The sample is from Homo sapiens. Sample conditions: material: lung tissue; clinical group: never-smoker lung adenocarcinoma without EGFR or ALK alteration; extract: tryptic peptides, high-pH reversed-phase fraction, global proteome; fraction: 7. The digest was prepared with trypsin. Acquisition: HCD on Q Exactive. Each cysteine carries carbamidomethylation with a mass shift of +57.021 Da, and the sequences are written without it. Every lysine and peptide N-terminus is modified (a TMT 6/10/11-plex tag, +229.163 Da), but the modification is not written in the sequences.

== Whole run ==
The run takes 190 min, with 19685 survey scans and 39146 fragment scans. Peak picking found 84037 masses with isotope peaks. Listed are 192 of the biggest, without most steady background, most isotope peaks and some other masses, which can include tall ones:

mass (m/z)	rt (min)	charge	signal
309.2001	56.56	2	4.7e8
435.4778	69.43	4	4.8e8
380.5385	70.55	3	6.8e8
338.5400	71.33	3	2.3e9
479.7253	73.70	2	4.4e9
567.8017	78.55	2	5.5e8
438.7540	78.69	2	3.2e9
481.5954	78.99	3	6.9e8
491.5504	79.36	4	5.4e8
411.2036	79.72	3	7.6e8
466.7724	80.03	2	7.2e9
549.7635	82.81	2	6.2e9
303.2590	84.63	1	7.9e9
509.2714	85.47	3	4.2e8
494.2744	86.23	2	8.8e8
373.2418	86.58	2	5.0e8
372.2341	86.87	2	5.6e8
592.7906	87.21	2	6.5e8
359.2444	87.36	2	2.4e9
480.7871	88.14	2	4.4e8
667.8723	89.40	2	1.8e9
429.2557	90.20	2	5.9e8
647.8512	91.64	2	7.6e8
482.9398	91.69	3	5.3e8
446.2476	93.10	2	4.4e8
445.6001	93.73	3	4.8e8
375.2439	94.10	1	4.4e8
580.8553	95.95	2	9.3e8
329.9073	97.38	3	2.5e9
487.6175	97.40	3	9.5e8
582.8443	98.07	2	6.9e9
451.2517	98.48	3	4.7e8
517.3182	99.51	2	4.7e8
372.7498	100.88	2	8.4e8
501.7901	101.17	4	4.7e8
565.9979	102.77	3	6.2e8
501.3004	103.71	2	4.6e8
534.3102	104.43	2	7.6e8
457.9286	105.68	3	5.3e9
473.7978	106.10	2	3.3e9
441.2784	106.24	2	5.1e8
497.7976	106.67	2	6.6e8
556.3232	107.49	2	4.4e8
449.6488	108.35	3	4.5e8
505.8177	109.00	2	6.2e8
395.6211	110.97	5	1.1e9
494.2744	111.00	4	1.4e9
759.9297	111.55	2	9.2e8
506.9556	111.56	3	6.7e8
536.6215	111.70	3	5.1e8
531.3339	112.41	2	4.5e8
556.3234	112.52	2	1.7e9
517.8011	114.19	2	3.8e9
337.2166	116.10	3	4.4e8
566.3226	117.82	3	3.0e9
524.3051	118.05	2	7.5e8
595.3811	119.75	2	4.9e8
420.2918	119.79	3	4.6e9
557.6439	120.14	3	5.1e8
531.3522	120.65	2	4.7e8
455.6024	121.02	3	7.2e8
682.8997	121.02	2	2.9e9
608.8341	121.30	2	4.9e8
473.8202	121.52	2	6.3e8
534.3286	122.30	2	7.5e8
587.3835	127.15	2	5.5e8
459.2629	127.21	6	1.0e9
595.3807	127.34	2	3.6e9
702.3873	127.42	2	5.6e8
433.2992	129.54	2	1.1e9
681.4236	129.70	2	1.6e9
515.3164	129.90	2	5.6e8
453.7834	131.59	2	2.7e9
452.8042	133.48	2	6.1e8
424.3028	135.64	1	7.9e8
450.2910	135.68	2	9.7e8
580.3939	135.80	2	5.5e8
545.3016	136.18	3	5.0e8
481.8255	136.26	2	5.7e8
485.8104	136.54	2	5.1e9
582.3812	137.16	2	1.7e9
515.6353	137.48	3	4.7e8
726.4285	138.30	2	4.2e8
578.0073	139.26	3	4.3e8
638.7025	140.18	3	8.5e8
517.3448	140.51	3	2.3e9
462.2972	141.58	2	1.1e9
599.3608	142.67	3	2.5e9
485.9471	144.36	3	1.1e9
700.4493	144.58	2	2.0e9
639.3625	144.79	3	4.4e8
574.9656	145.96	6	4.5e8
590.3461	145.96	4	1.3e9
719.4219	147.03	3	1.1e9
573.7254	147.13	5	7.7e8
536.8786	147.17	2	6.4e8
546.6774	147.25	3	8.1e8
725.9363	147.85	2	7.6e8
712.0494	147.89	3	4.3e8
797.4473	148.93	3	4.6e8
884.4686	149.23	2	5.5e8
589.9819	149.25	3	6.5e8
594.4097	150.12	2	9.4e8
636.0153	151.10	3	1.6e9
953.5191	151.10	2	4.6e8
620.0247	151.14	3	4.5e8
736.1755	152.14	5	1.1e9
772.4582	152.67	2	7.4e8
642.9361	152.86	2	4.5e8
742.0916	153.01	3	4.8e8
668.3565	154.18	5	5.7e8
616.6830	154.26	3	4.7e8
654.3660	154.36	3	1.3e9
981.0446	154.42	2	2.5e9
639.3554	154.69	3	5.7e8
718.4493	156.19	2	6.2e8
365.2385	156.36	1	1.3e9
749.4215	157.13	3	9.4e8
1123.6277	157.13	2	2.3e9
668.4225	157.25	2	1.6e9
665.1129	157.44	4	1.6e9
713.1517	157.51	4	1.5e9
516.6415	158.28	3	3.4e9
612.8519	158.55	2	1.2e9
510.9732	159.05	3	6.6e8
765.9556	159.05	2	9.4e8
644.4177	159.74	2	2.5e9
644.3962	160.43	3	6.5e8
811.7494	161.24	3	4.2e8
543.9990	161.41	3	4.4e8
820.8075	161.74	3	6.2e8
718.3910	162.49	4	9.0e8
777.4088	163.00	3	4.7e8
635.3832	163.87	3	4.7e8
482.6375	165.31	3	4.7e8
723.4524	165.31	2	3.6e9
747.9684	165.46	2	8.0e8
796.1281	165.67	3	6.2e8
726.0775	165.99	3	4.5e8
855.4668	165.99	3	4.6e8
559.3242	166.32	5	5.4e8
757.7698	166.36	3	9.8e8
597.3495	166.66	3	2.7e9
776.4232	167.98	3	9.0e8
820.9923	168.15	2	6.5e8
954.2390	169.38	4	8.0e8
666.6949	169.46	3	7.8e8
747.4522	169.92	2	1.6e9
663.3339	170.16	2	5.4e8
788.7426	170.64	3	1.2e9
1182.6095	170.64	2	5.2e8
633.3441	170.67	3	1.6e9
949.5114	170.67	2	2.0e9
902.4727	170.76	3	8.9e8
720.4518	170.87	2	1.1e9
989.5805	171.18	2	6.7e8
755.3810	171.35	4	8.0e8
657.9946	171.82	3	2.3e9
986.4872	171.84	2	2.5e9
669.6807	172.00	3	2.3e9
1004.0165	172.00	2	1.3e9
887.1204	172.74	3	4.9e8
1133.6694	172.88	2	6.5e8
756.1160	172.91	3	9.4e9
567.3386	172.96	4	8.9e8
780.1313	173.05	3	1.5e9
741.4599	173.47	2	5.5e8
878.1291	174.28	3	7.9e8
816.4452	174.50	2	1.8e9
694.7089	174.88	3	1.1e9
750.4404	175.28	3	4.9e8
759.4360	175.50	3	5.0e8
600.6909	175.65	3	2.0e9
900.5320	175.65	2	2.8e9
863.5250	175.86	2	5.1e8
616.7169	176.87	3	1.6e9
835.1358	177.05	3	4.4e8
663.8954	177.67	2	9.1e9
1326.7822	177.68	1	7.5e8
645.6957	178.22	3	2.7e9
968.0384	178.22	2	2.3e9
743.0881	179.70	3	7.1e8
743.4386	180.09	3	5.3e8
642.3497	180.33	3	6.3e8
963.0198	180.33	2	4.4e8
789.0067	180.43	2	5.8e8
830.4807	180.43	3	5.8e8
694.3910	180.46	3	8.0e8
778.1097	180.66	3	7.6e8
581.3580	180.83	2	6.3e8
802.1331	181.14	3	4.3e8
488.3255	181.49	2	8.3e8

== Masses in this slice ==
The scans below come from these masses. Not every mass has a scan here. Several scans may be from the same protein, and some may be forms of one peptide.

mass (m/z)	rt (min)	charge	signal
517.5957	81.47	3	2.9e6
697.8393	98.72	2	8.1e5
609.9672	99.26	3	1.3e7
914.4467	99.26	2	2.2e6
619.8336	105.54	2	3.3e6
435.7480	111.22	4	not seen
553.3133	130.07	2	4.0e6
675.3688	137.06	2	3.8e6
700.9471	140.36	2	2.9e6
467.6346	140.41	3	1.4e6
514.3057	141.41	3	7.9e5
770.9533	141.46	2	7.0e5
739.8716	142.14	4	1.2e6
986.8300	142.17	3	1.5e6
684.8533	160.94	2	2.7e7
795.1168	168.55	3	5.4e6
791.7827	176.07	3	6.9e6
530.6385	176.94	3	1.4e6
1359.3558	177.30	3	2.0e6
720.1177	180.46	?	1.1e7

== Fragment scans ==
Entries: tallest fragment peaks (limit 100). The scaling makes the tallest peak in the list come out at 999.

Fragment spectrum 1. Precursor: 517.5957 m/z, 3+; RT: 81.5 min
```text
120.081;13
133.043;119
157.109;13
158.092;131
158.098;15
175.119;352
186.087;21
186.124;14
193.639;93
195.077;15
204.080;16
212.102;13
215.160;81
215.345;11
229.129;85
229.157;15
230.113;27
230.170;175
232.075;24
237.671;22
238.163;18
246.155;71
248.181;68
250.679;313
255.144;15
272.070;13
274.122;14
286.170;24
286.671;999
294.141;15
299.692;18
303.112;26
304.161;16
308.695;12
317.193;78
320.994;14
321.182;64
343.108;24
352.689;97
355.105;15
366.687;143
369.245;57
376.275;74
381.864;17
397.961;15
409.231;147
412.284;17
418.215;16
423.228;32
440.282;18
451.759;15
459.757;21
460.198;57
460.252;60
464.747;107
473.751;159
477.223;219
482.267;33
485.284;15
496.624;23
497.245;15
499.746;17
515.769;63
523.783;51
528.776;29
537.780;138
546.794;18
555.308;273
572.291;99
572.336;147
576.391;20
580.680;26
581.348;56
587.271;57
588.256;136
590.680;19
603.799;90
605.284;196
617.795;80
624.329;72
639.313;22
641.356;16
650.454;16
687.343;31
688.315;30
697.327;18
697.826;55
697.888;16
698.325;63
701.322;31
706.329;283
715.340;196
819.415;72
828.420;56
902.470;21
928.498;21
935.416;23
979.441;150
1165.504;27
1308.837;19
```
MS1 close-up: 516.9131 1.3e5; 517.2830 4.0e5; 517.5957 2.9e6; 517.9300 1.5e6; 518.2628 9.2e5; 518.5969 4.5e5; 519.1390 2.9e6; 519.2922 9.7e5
Suggested sequence: RADCLTQCAAR
Posterior probability: 99%
Source protein: Prolyl 3-hydroxylase 3 (P3H3, Q8IVL6)
Annotation: b3 2+ = 286.671, y1 = 175.119, y6 = 706.329, b3-NH3 = 555.308, y4 = 477.223, b4-NH3 = 715.340, y5 = 605.284, intact tag = 230.170, b6 2+ = 473.751, y8 = 979.441, b3 = 572.336, b4 2+ = 366.687, b7 2+ = 537.780, y5-NH3 = 588.256, y1-NH3 = 158.092, C(cam) immonium = 133.043, b6-H2O 2+ = 464.747, b1 2+ = 193.639, y2-NH3 = 229.129, b8 2+ = 617.795, y3 = 317.193, y7 = 819.415, y2 = 246.155, y4-NH3 = 460.198, b5-NH3 = 828.420, b5 2+ = 423.228, y6-H2O = 688.315, b7-H2O 2+ = 528.776, y10 = 1165.504, internal-TQ = 230.113, internal-CAA = 303.112, internal-CA = 232.075, b2-NH3 = 440.282, internal-CA-CO = 204.080, b2 2+ = 229.157, internal-CL = 274.122, internal-TQ-H2O = 212.102, y1-H2O = 157.109

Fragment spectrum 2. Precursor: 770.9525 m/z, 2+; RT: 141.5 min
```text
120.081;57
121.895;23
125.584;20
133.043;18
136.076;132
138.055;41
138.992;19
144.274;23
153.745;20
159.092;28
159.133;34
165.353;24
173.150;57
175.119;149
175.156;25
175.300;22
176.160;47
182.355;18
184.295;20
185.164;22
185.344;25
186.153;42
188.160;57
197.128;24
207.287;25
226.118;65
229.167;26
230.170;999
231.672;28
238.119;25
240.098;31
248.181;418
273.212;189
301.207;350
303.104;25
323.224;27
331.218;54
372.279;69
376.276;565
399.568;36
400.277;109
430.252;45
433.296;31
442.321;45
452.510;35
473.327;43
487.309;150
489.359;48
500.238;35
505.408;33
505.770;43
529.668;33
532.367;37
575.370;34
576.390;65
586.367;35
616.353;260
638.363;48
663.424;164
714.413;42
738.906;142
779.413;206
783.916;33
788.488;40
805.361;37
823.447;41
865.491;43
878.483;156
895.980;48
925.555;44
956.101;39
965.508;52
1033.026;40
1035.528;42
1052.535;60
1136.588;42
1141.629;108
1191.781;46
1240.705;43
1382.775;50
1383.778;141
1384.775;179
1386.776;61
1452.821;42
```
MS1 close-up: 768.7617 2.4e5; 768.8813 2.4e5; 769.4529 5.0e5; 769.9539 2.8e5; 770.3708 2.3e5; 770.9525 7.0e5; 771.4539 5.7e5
Suggested sequence: AVSEYVSSIK
Posterior probability: 99%
Source protein: Constitutive coactivator of PPAR-gamma-like protein 2 (FAM120C, Q9NX05)
Annotation: intact tag = 230.170, y1 = 376.276, b1 = 301.207, b4 = 616.353, b5 = 779.413, a1 = 273.212, y4 = 663.424, b6 = 878.483, b3 = 487.309, Y immonium = 136.076, b2 = 400.277, y8 = 1141.629, a2 = 372.279, y3 = 576.390, b8 = 1052.535, b7 = 965.508, y2 = 489.359, y6 = 925.555, y9 = 1240.705

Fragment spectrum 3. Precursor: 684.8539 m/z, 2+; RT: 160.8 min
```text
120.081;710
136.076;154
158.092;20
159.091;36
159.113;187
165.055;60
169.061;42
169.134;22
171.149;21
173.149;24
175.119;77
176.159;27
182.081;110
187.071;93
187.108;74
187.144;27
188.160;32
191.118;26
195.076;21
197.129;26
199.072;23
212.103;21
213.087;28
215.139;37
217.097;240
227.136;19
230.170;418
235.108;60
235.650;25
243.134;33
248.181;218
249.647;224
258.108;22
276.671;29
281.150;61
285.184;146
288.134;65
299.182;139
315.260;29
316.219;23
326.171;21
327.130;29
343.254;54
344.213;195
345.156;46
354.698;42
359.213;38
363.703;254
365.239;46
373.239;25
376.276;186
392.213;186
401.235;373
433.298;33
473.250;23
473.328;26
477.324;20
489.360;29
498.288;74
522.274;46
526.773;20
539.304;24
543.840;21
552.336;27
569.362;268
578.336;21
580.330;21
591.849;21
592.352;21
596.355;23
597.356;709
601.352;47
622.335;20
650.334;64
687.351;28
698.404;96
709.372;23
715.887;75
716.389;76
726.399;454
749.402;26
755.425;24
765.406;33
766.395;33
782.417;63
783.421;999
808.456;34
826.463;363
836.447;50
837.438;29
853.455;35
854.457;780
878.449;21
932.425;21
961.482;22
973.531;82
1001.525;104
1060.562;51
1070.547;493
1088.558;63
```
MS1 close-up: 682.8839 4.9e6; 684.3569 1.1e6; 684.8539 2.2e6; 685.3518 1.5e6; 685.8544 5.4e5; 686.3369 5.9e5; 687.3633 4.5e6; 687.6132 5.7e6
Suggested sequence: NGPVEGAFSVY
Posterior probability: 99%
Source protein: Cathepsin B (CTSB, P07858)
Annotation: b6 = 783.421, b7 = 854.457, F immonium = 120.081, b4 = 597.356, b9-H2O = 1070.547, b5 = 726.399, intact tag = 230.170, b2 = 401.235, a7 = 826.463, a4 = 569.362, internal-FS-H2O = 217.097, b1 = 344.213, internal-SV-CO = 159.113, Y immonium = 136.076, y1 = 182.081, b8 = 1001.525, a5 = 698.404, internal-EG = 187.071, a8 = 973.531, b3 = 498.288, internal-SV = 187.108, b9 = 1088.558, y2 = 281.150, internal-FS = 235.108, a9 = 1060.562, b7-H2O = 836.447, internal-EG-H2O = 169.061, b6-NH3 = 766.395, b6-H2O = 765.406, b7-NH3 = 837.438, internal-PV = 197.129, a2 = 373.239, a6 = 755.425, a1 = 316.219, b5-NH3 = 709.372, internal-PV-CO = 169.134, internal-EGA = 258.108, b4-NH3 = 580.330, internal-PVE = 326.171

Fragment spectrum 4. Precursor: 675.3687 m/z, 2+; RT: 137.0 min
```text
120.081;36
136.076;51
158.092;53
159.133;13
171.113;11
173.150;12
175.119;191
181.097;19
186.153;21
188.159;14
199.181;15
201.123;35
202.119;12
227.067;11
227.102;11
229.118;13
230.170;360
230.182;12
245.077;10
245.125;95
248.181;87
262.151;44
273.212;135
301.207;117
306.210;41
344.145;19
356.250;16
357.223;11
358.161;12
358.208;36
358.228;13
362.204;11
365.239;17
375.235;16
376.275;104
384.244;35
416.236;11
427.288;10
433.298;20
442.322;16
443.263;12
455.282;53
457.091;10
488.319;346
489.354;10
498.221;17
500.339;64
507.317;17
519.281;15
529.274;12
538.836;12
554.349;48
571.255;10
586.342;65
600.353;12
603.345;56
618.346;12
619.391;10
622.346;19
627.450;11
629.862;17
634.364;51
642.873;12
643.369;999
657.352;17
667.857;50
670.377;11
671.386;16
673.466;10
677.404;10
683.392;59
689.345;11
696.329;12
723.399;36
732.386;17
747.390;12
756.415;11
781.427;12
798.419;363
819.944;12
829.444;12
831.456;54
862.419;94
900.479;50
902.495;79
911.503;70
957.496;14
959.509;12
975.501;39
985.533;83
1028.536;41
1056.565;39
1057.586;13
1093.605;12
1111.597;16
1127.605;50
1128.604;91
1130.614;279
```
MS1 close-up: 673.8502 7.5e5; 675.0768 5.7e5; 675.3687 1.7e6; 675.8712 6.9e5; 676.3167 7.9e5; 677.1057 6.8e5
Suggested sequence: AM[Oxidation]AVEDIISR
Posterior probability: 99%
Source protein: Complement component C8 alpha chain (C8A, P07357)
Annotation: precursor-CH4SO 2+ = 643.369, b6-CH4SO = 798.419, intact tag = 230.170, y4 = 488.319, y1 = 175.119, a1 = 273.212, b1 = 301.207, y2-NH3 = 245.125, b6 = 862.419, y9-CH4SO = 985.533, y8 = 902.495, b7-CH4SO = 911.503, b5-CH4SO = 683.392, y5 = 603.345, y7 = 831.456, y1-NH3 = 158.092, b3-CH4SO = 455.282, b4-CH4SO = 554.349, y2 = 262.151, b7 = 975.501, y3-NH3 = 358.208, b2-CH4SO = 384.244, internal-VED = 344.145, y6 = 732.386, y3 = 375.235, b3 = 519.281, b7-H2O = 957.496, b5 = 747.390, internal-EDI = 358.161, b4 = 618.346, y3-H2O = 357.223, y7 2+ = 416.236

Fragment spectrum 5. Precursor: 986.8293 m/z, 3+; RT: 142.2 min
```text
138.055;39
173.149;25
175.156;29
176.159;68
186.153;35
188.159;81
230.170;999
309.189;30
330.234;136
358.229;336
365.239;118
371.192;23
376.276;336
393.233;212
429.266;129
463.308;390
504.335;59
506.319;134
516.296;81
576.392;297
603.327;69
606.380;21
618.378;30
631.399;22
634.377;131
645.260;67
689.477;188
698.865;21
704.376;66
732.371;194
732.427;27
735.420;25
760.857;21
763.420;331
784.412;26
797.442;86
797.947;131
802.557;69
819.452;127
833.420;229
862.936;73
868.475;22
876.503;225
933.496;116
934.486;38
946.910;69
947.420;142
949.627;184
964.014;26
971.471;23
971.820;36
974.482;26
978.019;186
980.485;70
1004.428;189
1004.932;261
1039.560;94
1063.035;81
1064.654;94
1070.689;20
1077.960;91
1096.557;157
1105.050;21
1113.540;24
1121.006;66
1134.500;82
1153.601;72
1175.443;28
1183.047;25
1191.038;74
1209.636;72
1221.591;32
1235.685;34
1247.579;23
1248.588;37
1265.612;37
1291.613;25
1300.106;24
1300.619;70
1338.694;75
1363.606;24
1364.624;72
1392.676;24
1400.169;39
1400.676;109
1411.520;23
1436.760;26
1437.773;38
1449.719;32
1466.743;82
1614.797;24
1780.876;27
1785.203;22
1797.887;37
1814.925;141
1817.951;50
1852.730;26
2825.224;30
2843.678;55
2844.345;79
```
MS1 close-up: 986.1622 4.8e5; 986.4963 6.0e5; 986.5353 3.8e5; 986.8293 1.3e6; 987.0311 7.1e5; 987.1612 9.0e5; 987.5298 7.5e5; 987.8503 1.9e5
Suggested sequence: QASSETPGCTDRGNSDDFILISK isolated at M+2
Posterior probability: 99%
Source protein: TBC1 domain family member 5 (TBC1D5, Q92609)
Annotation: intact tag = 230.170, y2 = 463.308, y1 = 376.276, b1 = 358.229, y3 = 576.392, b17 2+ iso1 = 1004.932, b6 = 833.420, b5 = 732.371, b17 2+ = 1004.428, y4 = 689.477, y6 = 949.627, a1 = 330.234, y12 2+ iso1 = 797.947, b2 = 429.266, y7 = 1064.654, b18 2+ = 1077.960, y12 2+ = 797.442, b19 2+ = 1134.500, b3 = 516.296, b20 2+ = 1191.038, precursor-NH3 3+ = 980.485, b16 2+ = 946.910, b4 = 603.327, y5 = 802.557, a5 = 704.376, y11 = 1437.773, y22-NH3 2+ = 1291.613, b11 = 1363.606, b21 2+ = 1247.579

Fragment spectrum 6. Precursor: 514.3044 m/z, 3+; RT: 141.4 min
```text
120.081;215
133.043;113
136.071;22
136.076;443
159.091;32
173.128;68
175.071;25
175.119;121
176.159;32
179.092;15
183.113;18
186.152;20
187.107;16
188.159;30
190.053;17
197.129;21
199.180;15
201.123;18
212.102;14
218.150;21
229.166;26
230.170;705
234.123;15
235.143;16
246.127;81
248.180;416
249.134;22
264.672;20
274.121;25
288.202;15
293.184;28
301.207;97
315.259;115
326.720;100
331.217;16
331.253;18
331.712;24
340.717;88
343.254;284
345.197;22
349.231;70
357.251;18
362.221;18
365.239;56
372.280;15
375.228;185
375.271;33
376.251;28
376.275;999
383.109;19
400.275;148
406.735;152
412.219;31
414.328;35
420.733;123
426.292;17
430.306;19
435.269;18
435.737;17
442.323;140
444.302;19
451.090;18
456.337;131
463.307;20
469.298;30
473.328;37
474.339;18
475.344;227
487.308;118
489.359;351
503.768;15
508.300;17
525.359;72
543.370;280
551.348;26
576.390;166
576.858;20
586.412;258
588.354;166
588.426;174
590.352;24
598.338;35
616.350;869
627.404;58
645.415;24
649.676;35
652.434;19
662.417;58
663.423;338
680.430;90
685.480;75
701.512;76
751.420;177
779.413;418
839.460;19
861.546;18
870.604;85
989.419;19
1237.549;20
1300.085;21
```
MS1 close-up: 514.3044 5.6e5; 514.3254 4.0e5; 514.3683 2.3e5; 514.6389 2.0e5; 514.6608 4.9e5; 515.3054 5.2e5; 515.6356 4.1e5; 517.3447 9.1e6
Same neutral mass as scan 2, at another charge and at about the same time. The peaks in common include scan 2's b2, b3, b4, b5, y1, y2, y3 and y4.
Suggested sequence: AVSEYVSSIK
Posterior probability: 99%
Source protein: Constitutive coactivator of PPAR-gamma-like protein 2 (FAM120C, Q9NX05)
Annotation: y1 = 376.275, b4 = 616.350, intact tag = 230.170, Y immonium = 136.076, b5 = 779.413, y2 = 489.359, y4 = 663.423, a5 = 751.420, y3 = 576.390, a4 = 588.354, b2 = 400.275, b3 = 487.308, b1 = 301.207, b4-H2O = 598.338, b3-H2O = 469.298, y4-H2O = 645.415, precursor-H2O 3+ = 508.300, a2 = 372.280

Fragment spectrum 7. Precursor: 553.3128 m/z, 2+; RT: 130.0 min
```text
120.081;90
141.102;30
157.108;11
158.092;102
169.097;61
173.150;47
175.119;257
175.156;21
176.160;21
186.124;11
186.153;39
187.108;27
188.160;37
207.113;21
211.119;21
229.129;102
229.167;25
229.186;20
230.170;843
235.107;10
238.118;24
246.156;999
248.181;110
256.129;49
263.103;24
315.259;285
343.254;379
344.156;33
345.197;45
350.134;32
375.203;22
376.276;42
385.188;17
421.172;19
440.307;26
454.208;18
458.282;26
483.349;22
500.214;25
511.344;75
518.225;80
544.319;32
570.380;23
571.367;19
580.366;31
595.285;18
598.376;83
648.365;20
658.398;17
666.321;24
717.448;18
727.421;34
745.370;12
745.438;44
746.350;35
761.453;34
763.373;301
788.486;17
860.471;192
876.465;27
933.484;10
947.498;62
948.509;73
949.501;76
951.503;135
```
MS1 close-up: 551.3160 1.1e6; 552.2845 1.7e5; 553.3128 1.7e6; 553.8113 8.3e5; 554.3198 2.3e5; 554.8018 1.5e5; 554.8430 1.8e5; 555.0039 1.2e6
Suggested sequence: LPASFDAR
Posterior probability: 99%
Source protein: Cathepsin B (CTSB, P07858)
Annotation: y2 = 246.156, intact tag = 230.170, b1 = 343.254, y7 = 763.373, a1 = 315.259, y1 = 175.119, b6 = 860.471, y1-NH3 = 158.092, y2-NH3 = 229.129, F immonium = 120.081, b4 = 598.376, internal-PASFD = 518.225, b3 = 511.344, internal-PA = 169.097, internal-PAS = 256.129, b5 = 745.438, y7-NH3 = 746.350, y3-NH3 = 344.156, internal-SFD = 350.134, b4-H2O = 580.366, internal-PA-CO = 141.102, b2 = 440.307, internal-PAS-H2O = 238.118, y6 = 666.321, internal-FD = 263.103, a4 = 570.380, a3 = 483.349, internal-SF-CO = 207.113, internal-ASFD = 421.172, y5 = 595.285, a5 = 717.448, y1-H2O = 157.108, internal-SF = 235.107
Likely also present: DLLSSVSR [z=2] - b2 = 458.282, b3 = 571.367, y6 = 648.365, b4 = 658.398, y7 = 761.453

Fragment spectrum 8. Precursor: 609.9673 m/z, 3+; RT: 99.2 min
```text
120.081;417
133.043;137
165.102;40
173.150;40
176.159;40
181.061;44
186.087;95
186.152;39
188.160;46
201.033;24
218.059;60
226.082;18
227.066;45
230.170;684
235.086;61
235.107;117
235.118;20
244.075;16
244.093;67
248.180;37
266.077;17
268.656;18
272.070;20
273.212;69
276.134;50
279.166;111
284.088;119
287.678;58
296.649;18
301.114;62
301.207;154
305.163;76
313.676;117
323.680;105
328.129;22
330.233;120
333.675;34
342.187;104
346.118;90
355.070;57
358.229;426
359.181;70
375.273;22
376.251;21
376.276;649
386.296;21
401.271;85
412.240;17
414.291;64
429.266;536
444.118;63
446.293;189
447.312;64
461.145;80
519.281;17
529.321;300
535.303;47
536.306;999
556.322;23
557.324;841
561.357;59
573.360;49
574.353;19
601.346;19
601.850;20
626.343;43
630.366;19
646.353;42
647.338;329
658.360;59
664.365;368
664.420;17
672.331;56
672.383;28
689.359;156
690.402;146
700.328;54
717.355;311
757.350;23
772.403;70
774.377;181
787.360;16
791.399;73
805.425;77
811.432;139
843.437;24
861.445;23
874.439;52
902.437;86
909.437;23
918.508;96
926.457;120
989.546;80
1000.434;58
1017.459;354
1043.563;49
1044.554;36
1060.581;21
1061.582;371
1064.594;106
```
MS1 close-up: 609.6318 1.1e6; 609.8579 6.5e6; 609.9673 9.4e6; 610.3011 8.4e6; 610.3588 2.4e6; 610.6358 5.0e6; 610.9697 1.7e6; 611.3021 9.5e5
Suggested sequence: QAQCGQDFQCK
Posterior probability: 99%
Source protein: Complement component C8 alpha chain (C8A, P07357)
Annotation: y2 = 536.306, b3 = 557.324, intact tag = 230.170, y1 = 376.276, b2 = 429.266, b1 = 358.229, F immonium = 120.081, y3 = 664.365, b7 = 1017.459, y3-NH3 = 647.338, b4 = 717.355, b5 = 774.377, a4 = 689.359, y4 = 811.432, C(cam) immonium = 133.043, a1 = 330.233, y5 = 926.457, internal-GQ = 186.087, internal-QCG = 346.118, b6 = 902.437, a2 = 401.271, internal-CGQD = 461.145, internal-QD = 244.093, internal-GQD = 301.114, internal-CG = 218.059, b7-NH3 = 1000.434, a6 = 874.439, internal-FQ = 276.134, y3-H2O = 646.353, b5-NH3 = 757.350, y5-NH3 = 909.437, y2 2+ = 268.656, b2-NH3 = 412.240, y2-NH3 = 519.281
Likely also present: ALDENAK [z=2] - b2 = 414.291, y2 = 447.312, b3 = 529.321, y3 = 561.357, b4 = 658.360, y4 = 690.402, b5 = 772.403, y5 = 805.425, b6 = 843.437, y6 = 918.508

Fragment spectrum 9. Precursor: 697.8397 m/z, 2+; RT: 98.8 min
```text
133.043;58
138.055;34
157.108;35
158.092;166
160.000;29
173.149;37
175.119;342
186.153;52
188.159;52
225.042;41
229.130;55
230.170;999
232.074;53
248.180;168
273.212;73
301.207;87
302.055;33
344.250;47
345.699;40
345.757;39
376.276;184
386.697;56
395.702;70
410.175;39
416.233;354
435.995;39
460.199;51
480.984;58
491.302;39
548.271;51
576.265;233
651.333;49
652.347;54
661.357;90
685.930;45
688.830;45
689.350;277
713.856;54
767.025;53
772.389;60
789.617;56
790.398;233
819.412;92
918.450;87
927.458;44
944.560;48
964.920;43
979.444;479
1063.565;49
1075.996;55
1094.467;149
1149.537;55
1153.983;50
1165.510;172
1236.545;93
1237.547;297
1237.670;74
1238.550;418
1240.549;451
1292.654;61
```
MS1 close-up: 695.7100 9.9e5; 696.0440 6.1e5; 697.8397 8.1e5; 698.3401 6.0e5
Compared with scan 1, the neutral mass is about 156.10 Da lighter. Shared peaks include scan 1's y1, y7 and y8. Moved by the same mass: that scan's b3 to 416.233 (b2 here).
Suggested sequence: ADCLTQCAAR
Posterior probability: 99%
Source protein: Prolyl 3-hydroxylase 3 (P3H3, Q8IVL6)
Annotation: intact tag = 230.170, y8 = 979.444, b2 = 416.233, y1 = 175.119, b4 = 689.350, b3 = 576.265, b5 = 790.398, y1-NH3 = 158.092, y9 = 1094.467, y7 = 819.412, a4 = 661.357, b6 = 918.450, b1 = 301.207, a1 = 273.212, b5-H2O = 772.389, C(cam) immonium = 133.043, b8 = 1149.537, y2-NH3 = 229.130, y4-NH3 = 460.199, a3 = 548.271, precursor-H2O 2+ = 688.830, y1-H2O = 157.108

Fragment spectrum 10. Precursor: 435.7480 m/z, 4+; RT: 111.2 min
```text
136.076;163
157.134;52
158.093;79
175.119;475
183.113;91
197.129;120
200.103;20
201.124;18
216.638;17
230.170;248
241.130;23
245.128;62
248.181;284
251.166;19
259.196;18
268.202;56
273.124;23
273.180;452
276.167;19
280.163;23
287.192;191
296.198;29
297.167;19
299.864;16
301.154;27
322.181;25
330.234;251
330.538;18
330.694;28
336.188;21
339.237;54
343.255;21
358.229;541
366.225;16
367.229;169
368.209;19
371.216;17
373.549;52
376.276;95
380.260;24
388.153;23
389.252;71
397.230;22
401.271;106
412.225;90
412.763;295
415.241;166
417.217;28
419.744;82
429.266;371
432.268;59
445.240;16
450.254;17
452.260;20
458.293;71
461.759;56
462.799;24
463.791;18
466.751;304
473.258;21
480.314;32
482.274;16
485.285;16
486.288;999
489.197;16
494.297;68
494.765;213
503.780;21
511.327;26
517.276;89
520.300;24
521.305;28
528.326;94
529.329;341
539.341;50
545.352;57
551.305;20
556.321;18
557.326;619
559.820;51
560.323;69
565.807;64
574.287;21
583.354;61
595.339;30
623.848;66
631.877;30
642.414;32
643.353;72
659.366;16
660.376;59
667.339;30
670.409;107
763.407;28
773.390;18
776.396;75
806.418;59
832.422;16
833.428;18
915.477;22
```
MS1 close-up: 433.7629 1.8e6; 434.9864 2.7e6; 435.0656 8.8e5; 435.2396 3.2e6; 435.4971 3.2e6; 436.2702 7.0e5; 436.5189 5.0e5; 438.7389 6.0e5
Suggested sequence: GAAGALM[Oxidation]VYDITRR isolated at M+1
Posterior probability: 90%
Source protein: Ras-related protein Rab-14 (RAB14, P61106)
Annotation: b4 = 486.288, b5 = 557.326, b2 = 358.229, y1 = 175.119, y4 2+ = 273.180, b3 = 429.266, a5 = 529.329, a2 = 330.234, intact tag = 230.170, b1 = 287.192, y3-NH3 = 415.241, Y immonium = 136.076, b6 = 670.409, a3 = 401.271, y4-NH3 = 528.326, y6 2+ = 412.225, y1-NH3 = 158.093, y5-NH3 = 643.353, a4 = 458.293, y3 = 432.268, y5 = 660.376, y6-NH3 = 806.418, y4 = 545.352, y7 2+ = 461.759, a6 = 642.414, y5 2+ = 330.694, y5-NH3 2+ = 322.181, internal-AAG = 200.103, a1 = 259.196, y3 2+ = 216.638

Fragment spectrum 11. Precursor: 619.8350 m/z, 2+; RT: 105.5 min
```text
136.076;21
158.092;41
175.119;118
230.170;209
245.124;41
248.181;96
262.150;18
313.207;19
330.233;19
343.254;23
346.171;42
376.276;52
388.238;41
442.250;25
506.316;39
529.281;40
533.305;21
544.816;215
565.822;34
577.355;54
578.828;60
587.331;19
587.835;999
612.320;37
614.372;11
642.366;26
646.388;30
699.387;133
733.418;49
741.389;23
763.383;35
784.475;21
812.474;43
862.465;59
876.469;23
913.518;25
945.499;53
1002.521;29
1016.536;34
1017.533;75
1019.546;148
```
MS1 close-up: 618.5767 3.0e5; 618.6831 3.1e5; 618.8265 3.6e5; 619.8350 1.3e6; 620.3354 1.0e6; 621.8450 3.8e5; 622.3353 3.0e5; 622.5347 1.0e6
Suggested sequence: M[Oxidation]ESLGITSR
Posterior probability: 99%
Source protein: Complement component C8 alpha chain (C8A, P07357)
Annotation: precursor-CH4SO 2+ = 587.835, intact tag = 230.170, b5-CH4SO = 699.387, y1 = 175.119, y8 = 862.465, y7 = 733.418, b6-CH4SO = 812.474, y3-NH3 = 346.171, y1-NH3 = 158.092, y2-NH3 = 245.124, b3-CH4SO = 529.281, b5 = 763.383, y6 = 646.388, b4-CH4SO = 642.366, b7-CH4SO = 913.518, b2-CH4SO = 442.250, b6 = 876.469, y5 = 533.305, y2 = 262.150

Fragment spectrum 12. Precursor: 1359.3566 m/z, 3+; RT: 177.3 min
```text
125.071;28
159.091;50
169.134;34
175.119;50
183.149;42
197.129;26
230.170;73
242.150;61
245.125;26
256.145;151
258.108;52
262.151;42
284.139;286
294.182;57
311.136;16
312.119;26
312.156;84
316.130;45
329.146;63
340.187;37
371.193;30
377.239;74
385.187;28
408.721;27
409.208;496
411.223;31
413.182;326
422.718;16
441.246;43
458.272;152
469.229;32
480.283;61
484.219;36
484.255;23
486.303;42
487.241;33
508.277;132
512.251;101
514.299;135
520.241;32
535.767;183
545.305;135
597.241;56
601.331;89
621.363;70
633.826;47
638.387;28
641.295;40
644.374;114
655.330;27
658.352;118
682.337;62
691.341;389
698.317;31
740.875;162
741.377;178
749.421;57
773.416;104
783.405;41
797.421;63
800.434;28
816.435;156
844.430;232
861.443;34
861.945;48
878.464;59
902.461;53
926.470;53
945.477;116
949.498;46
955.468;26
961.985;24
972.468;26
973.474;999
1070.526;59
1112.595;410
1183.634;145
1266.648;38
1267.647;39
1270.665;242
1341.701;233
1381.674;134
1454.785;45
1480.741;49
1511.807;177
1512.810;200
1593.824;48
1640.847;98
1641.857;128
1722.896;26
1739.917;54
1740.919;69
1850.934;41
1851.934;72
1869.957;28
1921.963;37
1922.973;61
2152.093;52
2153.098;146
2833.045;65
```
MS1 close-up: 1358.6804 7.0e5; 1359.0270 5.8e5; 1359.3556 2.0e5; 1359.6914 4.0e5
Suggested sequence: FHSGWEPPVDVLQEAPWEVEGLASAPIEEVSPVSR isolated at M+3
Posterior probability: 95%
Source protein: Epidermal growth factor receptor kinase substrate 8-like protein 2 (EPS8L2, Q9H6S3)
Annotation: b6 = 973.474, internal-PPVD = 409.208, y10 = 1112.595, b10 2+ = 691.341, internal-WEP = 413.182, internal-PW = 284.139, y12 = 1270.665, y13 = 1341.701, b5 = 844.430, y15 iso1 = 1512.810, b7 2+ = 535.767, b11 2+ iso1 = 741.377, y15 = 1511.807, b11 2+ = 740.875, a5 = 816.435, y4 = 458.272, internal-PW-CO = 256.145, y20 iso1 = 2153.098, y11 = 1183.634, b2 = 514.299, y5 = 545.305, b10 = 1381.674, y9 2+ = 508.277, y16 iso1 = 1641.857, b4 = 658.352, a6 = 945.477, y6 = 644.374, y7 = 773.416, internal-PWEV = 512.251, y16 = 1640.847, b3 = 601.331, internal-PVD = 312.156, b1 = 377.239, intact tag = 230.170, y18-NH3 = 1851.934, internal-PPVDVL = 621.363, y17 iso1 = 1740.919, internal-QEA = 329.146, b12 2+ = 797.421, b10-H2O 2+ = 682.337, b15 iso1 = 1922.973, internal-LQ = 242.150, b7 = 1070.526, internal-PPV = 294.182, y17 = 1739.917, y18-NH3 2+ = 926.470, y8 = 902.461, y20 = 2152.093, internal-QE = 258.108, y1 = 175.119, W immonium = 159.091, b11 = 1480.741, b12 = 1593.824, y17-NH3 2+ = 861.945, b9 2+ = 633.826, y14 = 1454.785, internal-WE = 316.130, y4-NH3 = 441.246, y2 = 262.151, a2 = 486.303, b14 = 1850.934, internal-PWEVE = 641.295, b9 iso1 = 1267.647, b9 = 1266.648, internal-PIE = 340.187, b15 = 1921.963, internal-EAPW = 484.219, internal-PV-CO = 169.134, b13 2+ = 861.443, b6 2+ = 487.241, internal-PIEE = 469.229, internal-PVDV = 411.223, internal-PWEVEG = 698.317, internal-LQE = 371.193, internal-PIEEVS = 655.330, y17-NH3 = 1722.896, b6-H2O = 955.468, internal-PV = 197.129, y2-NH3 = 245.125, b5 2+ = 422.718, internal-QEA-H2O = 311.136

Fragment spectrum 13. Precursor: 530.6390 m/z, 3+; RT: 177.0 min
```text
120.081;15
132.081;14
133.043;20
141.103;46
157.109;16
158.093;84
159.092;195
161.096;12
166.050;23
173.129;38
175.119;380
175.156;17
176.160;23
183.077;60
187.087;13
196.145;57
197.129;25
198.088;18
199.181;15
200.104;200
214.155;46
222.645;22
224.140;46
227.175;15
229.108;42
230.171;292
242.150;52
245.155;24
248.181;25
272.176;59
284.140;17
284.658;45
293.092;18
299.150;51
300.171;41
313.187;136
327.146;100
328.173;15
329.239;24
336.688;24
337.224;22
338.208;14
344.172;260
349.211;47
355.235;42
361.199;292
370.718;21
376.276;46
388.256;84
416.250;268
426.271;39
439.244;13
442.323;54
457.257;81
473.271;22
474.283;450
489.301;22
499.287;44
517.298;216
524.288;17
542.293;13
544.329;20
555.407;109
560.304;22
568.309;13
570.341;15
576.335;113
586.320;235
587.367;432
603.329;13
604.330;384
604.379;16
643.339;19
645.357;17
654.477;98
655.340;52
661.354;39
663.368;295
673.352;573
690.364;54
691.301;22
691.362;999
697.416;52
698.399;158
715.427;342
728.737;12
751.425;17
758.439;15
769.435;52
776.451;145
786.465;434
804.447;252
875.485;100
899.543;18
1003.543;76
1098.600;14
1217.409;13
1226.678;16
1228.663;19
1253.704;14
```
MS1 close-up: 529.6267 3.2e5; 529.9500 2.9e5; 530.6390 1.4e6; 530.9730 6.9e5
Suggested sequence: WTSSIAQLLWR
Posterior probability: 99%
Source protein: Rho guanine nucleotide exchange factor 40 (ARHGEF40, Q8TER5)
Annotation: b4 = 691.362, b4-H2O = 673.352, y3 = 474.283, y6 = 786.465, y4 = 587.367, b3 = 604.330, y1 = 175.119, y5 = 715.427, a4 = 663.368, y2 = 361.199, intact tag = 230.171, b1 = 416.250, y2-NH3 = 344.172, b5 = 804.447, b3-H2O = 586.320, b2 = 517.298, internal-AQ = 200.104, W immonium = 159.092, y5-NH3 = 698.399, a5 = 776.451, internal-IAQ = 313.187, a3 = 576.335, b6 = 875.485, a1 = 388.256, y1-NH3 = 158.093, y3-NH3 = 457.257, b7 = 1003.543, internal-LW-CO = 272.176, y6-NH3 = 769.435, internal-QL = 242.150, internal-QL-CO = 214.155, b2-H2O = 499.287, internal-QLL = 355.235, internal-LW = 300.171, internal-IAQL = 426.271, a2 = 489.301, y7 = 899.543, y1-H2O = 157.109, internal-LL = 227.175, internal-LL-CO = 199.181, y4-NH3 = 570.341

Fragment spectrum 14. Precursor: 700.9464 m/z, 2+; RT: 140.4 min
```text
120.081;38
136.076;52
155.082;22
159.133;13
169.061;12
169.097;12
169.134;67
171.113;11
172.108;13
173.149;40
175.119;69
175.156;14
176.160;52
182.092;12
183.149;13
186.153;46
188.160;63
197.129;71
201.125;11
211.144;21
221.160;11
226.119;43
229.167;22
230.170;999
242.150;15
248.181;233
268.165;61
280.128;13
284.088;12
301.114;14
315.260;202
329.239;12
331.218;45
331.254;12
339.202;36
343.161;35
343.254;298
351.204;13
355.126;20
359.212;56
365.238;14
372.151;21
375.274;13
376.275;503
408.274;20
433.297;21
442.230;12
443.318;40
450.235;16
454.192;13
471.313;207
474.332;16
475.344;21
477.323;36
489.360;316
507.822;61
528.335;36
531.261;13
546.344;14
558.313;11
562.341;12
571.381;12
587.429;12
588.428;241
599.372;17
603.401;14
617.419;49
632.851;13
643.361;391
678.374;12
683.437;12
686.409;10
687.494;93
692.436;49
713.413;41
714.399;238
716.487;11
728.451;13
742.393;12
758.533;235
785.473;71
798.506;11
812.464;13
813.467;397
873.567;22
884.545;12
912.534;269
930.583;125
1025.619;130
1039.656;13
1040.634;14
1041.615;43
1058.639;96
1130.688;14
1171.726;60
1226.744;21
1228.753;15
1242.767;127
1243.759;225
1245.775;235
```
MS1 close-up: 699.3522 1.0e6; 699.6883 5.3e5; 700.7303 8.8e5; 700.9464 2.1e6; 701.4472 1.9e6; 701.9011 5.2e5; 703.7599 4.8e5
Suggested sequence: LQGDAVVLK
Posterior probability: 99%
Source protein: Immunoglobulin superfamily member 8 (IGSF8, Q969P0)
Annotation: intact tag = 230.170, y1 = 376.275, b6 = 813.467, b4 = 643.361, y2 = 489.360, b1 = 343.254, b7 = 912.534, y3 = 588.428, b5 = 714.399, y5 = 758.533, b2 = 471.313, a1 = 315.260, b8 = 1025.619, y7 = 930.583, y8 = 1058.639, y4 = 687.494, a6 = 785.473, precursor-NH3 2+ = 692.436, y8-NH3 = 1041.615, a2 = 443.318, b3 = 528.335, internal-GDAV = 343.161, y6 = 873.567, internal-QGDA = 372.151, internal-QGD = 301.114, y8-H2O = 1040.634, a7 = 884.545, internal-AV = 171.113

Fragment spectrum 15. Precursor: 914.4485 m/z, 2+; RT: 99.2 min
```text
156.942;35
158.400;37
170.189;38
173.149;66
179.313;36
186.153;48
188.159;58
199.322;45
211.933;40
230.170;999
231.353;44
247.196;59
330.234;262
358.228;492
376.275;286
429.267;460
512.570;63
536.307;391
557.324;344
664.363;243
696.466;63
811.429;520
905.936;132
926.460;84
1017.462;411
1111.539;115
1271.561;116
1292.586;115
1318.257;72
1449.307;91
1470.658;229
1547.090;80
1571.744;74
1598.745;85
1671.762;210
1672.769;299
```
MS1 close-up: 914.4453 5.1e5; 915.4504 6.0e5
The same neutral mass as scan 8, at another charge and at about the same time. The peaks in common include scan 8's b2, b3, b7, y1, y2, y3, y4 and y5.
Suggested sequence: QAQCGQDFQCK
Posterior probability: 99%
Source protein: Complement component C8 alpha chain (C8A, P07357)
Annotation: intact tag = 230.170, y4 = 811.429, b1 = 358.228, b2 = 429.267, b7 = 1017.462, y2 = 536.307, b3 = 557.324, y1 = 376.275, a1 = 330.234, y3 = 664.363, y10 = 1470.658, precursor-NH3 2+ = 905.936, y8 = 1271.561, b9 = 1292.586, y7 = 1111.539, y5 = 926.460

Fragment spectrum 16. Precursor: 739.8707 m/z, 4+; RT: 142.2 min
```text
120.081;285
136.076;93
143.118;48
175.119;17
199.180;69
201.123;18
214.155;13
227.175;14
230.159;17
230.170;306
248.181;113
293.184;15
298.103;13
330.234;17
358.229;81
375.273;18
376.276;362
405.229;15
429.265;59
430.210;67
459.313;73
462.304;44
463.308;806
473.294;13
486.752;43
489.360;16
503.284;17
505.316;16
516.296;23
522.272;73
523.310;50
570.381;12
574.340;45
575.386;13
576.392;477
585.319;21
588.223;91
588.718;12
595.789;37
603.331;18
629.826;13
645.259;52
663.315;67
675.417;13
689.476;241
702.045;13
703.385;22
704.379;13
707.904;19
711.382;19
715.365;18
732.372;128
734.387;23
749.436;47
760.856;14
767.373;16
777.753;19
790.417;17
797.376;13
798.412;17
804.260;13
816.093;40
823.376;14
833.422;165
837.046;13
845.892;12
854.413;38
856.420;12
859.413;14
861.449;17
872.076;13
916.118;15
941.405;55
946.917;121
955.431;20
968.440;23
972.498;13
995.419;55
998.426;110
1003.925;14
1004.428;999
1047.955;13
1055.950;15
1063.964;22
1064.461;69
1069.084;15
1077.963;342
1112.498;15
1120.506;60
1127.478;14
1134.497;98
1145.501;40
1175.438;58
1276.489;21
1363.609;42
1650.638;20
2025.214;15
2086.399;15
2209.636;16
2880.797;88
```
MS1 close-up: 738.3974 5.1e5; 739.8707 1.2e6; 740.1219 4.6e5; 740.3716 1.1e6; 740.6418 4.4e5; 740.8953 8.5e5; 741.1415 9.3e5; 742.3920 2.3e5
Suggested sequence: QASSETPGCTDRGNSDDFILISK
Posterior probability: 99%
Source protein: TBC1 domain family member 5 (TBC1D5, Q92609)
Annotation: b17 2+ = 1004.428, y2 = 463.308, y3 = 576.392, y1 = 376.276, b18 2+ = 1077.963, intact tag = 230.170, F immonium = 120.081, y4 = 689.476, b6 = 833.422, b5 = 732.372, b16 2+ = 946.917, b19 2+ = 1134.497, b1 = 358.229, internal-IL-CO = 199.180, b2 = 429.265, b17-H2O 2+ = 995.419, b11 = 1363.609, b3 = 516.296, b4-H2O = 585.319, b4 = 603.331, internal-IS = 201.123, a1 = 330.234, internal-IL = 227.175, a5 = 704.379, b14 2+ = 845.892

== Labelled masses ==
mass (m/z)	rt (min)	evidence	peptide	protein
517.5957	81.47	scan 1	RADCLTQCAAR	P3H3
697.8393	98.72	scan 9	ADCLTQCAAR	P3H3
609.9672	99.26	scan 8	QAQCGQDFQCK	C8A
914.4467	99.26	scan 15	QAQCGQDFQCK	C8A
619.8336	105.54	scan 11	M[Oxidation]ESLGITSR	C8A
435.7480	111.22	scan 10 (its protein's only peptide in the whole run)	GAAGALM[Oxidation]VYDITRR isolated at M+1	RAB14 (rests on one peptide)
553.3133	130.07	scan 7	LPASFDAR	CTSB
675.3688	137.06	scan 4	AM[Oxidation]AVEDIISR	C8A
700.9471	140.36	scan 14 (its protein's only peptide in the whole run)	LQGDAVVLK	IGSF8 (rests on one peptide)
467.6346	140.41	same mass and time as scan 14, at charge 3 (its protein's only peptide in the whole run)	LQGDAVVLK	IGSF8 (rests on one peptide)
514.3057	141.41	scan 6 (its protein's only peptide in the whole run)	AVSEYVSSIK	FAM120C (rests on one peptide)
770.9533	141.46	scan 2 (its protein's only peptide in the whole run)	AVSEYVSSIK	FAM120C (rests on one peptide)
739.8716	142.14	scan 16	QASSETPGCTDRGNSDDFILISK	TBC1D5
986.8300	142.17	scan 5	QASSETPGCTDRGNSDDFILISK isolated at M+2	TBC1D5
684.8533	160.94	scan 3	NGPVEGAFSVY	CTSB
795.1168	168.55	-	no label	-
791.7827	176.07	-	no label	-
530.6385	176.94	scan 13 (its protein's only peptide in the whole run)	WTSSIAQLLWR	ARHGEF40 (rests on one peptide)
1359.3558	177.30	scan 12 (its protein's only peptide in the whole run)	FHSGWEPPVDVLQEAPWEVEGLASAPIEEVSPVSR isolated at M+3	EPS8L2 (rests on one peptide)
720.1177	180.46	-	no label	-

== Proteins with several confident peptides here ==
- Scans 1 and 9: 2 peptides of Prolyl 3-hydroxylase 3 (P3H3, Q8IVL6). These scans cover residues 121-131 of its 736 residues.
- Scans 3 and 7: 2 peptides of Cathepsin B (CTSB, P07858). These scans cover residues 80-87 and 246-256 of its 339 residues.
- Scans 4, 8, 11 and 15: 3 peptides of Complement component C8 alpha chain (C8A, P07357). These scans cover residues 93-103, 362-370 and 413-422 of its 584 residues.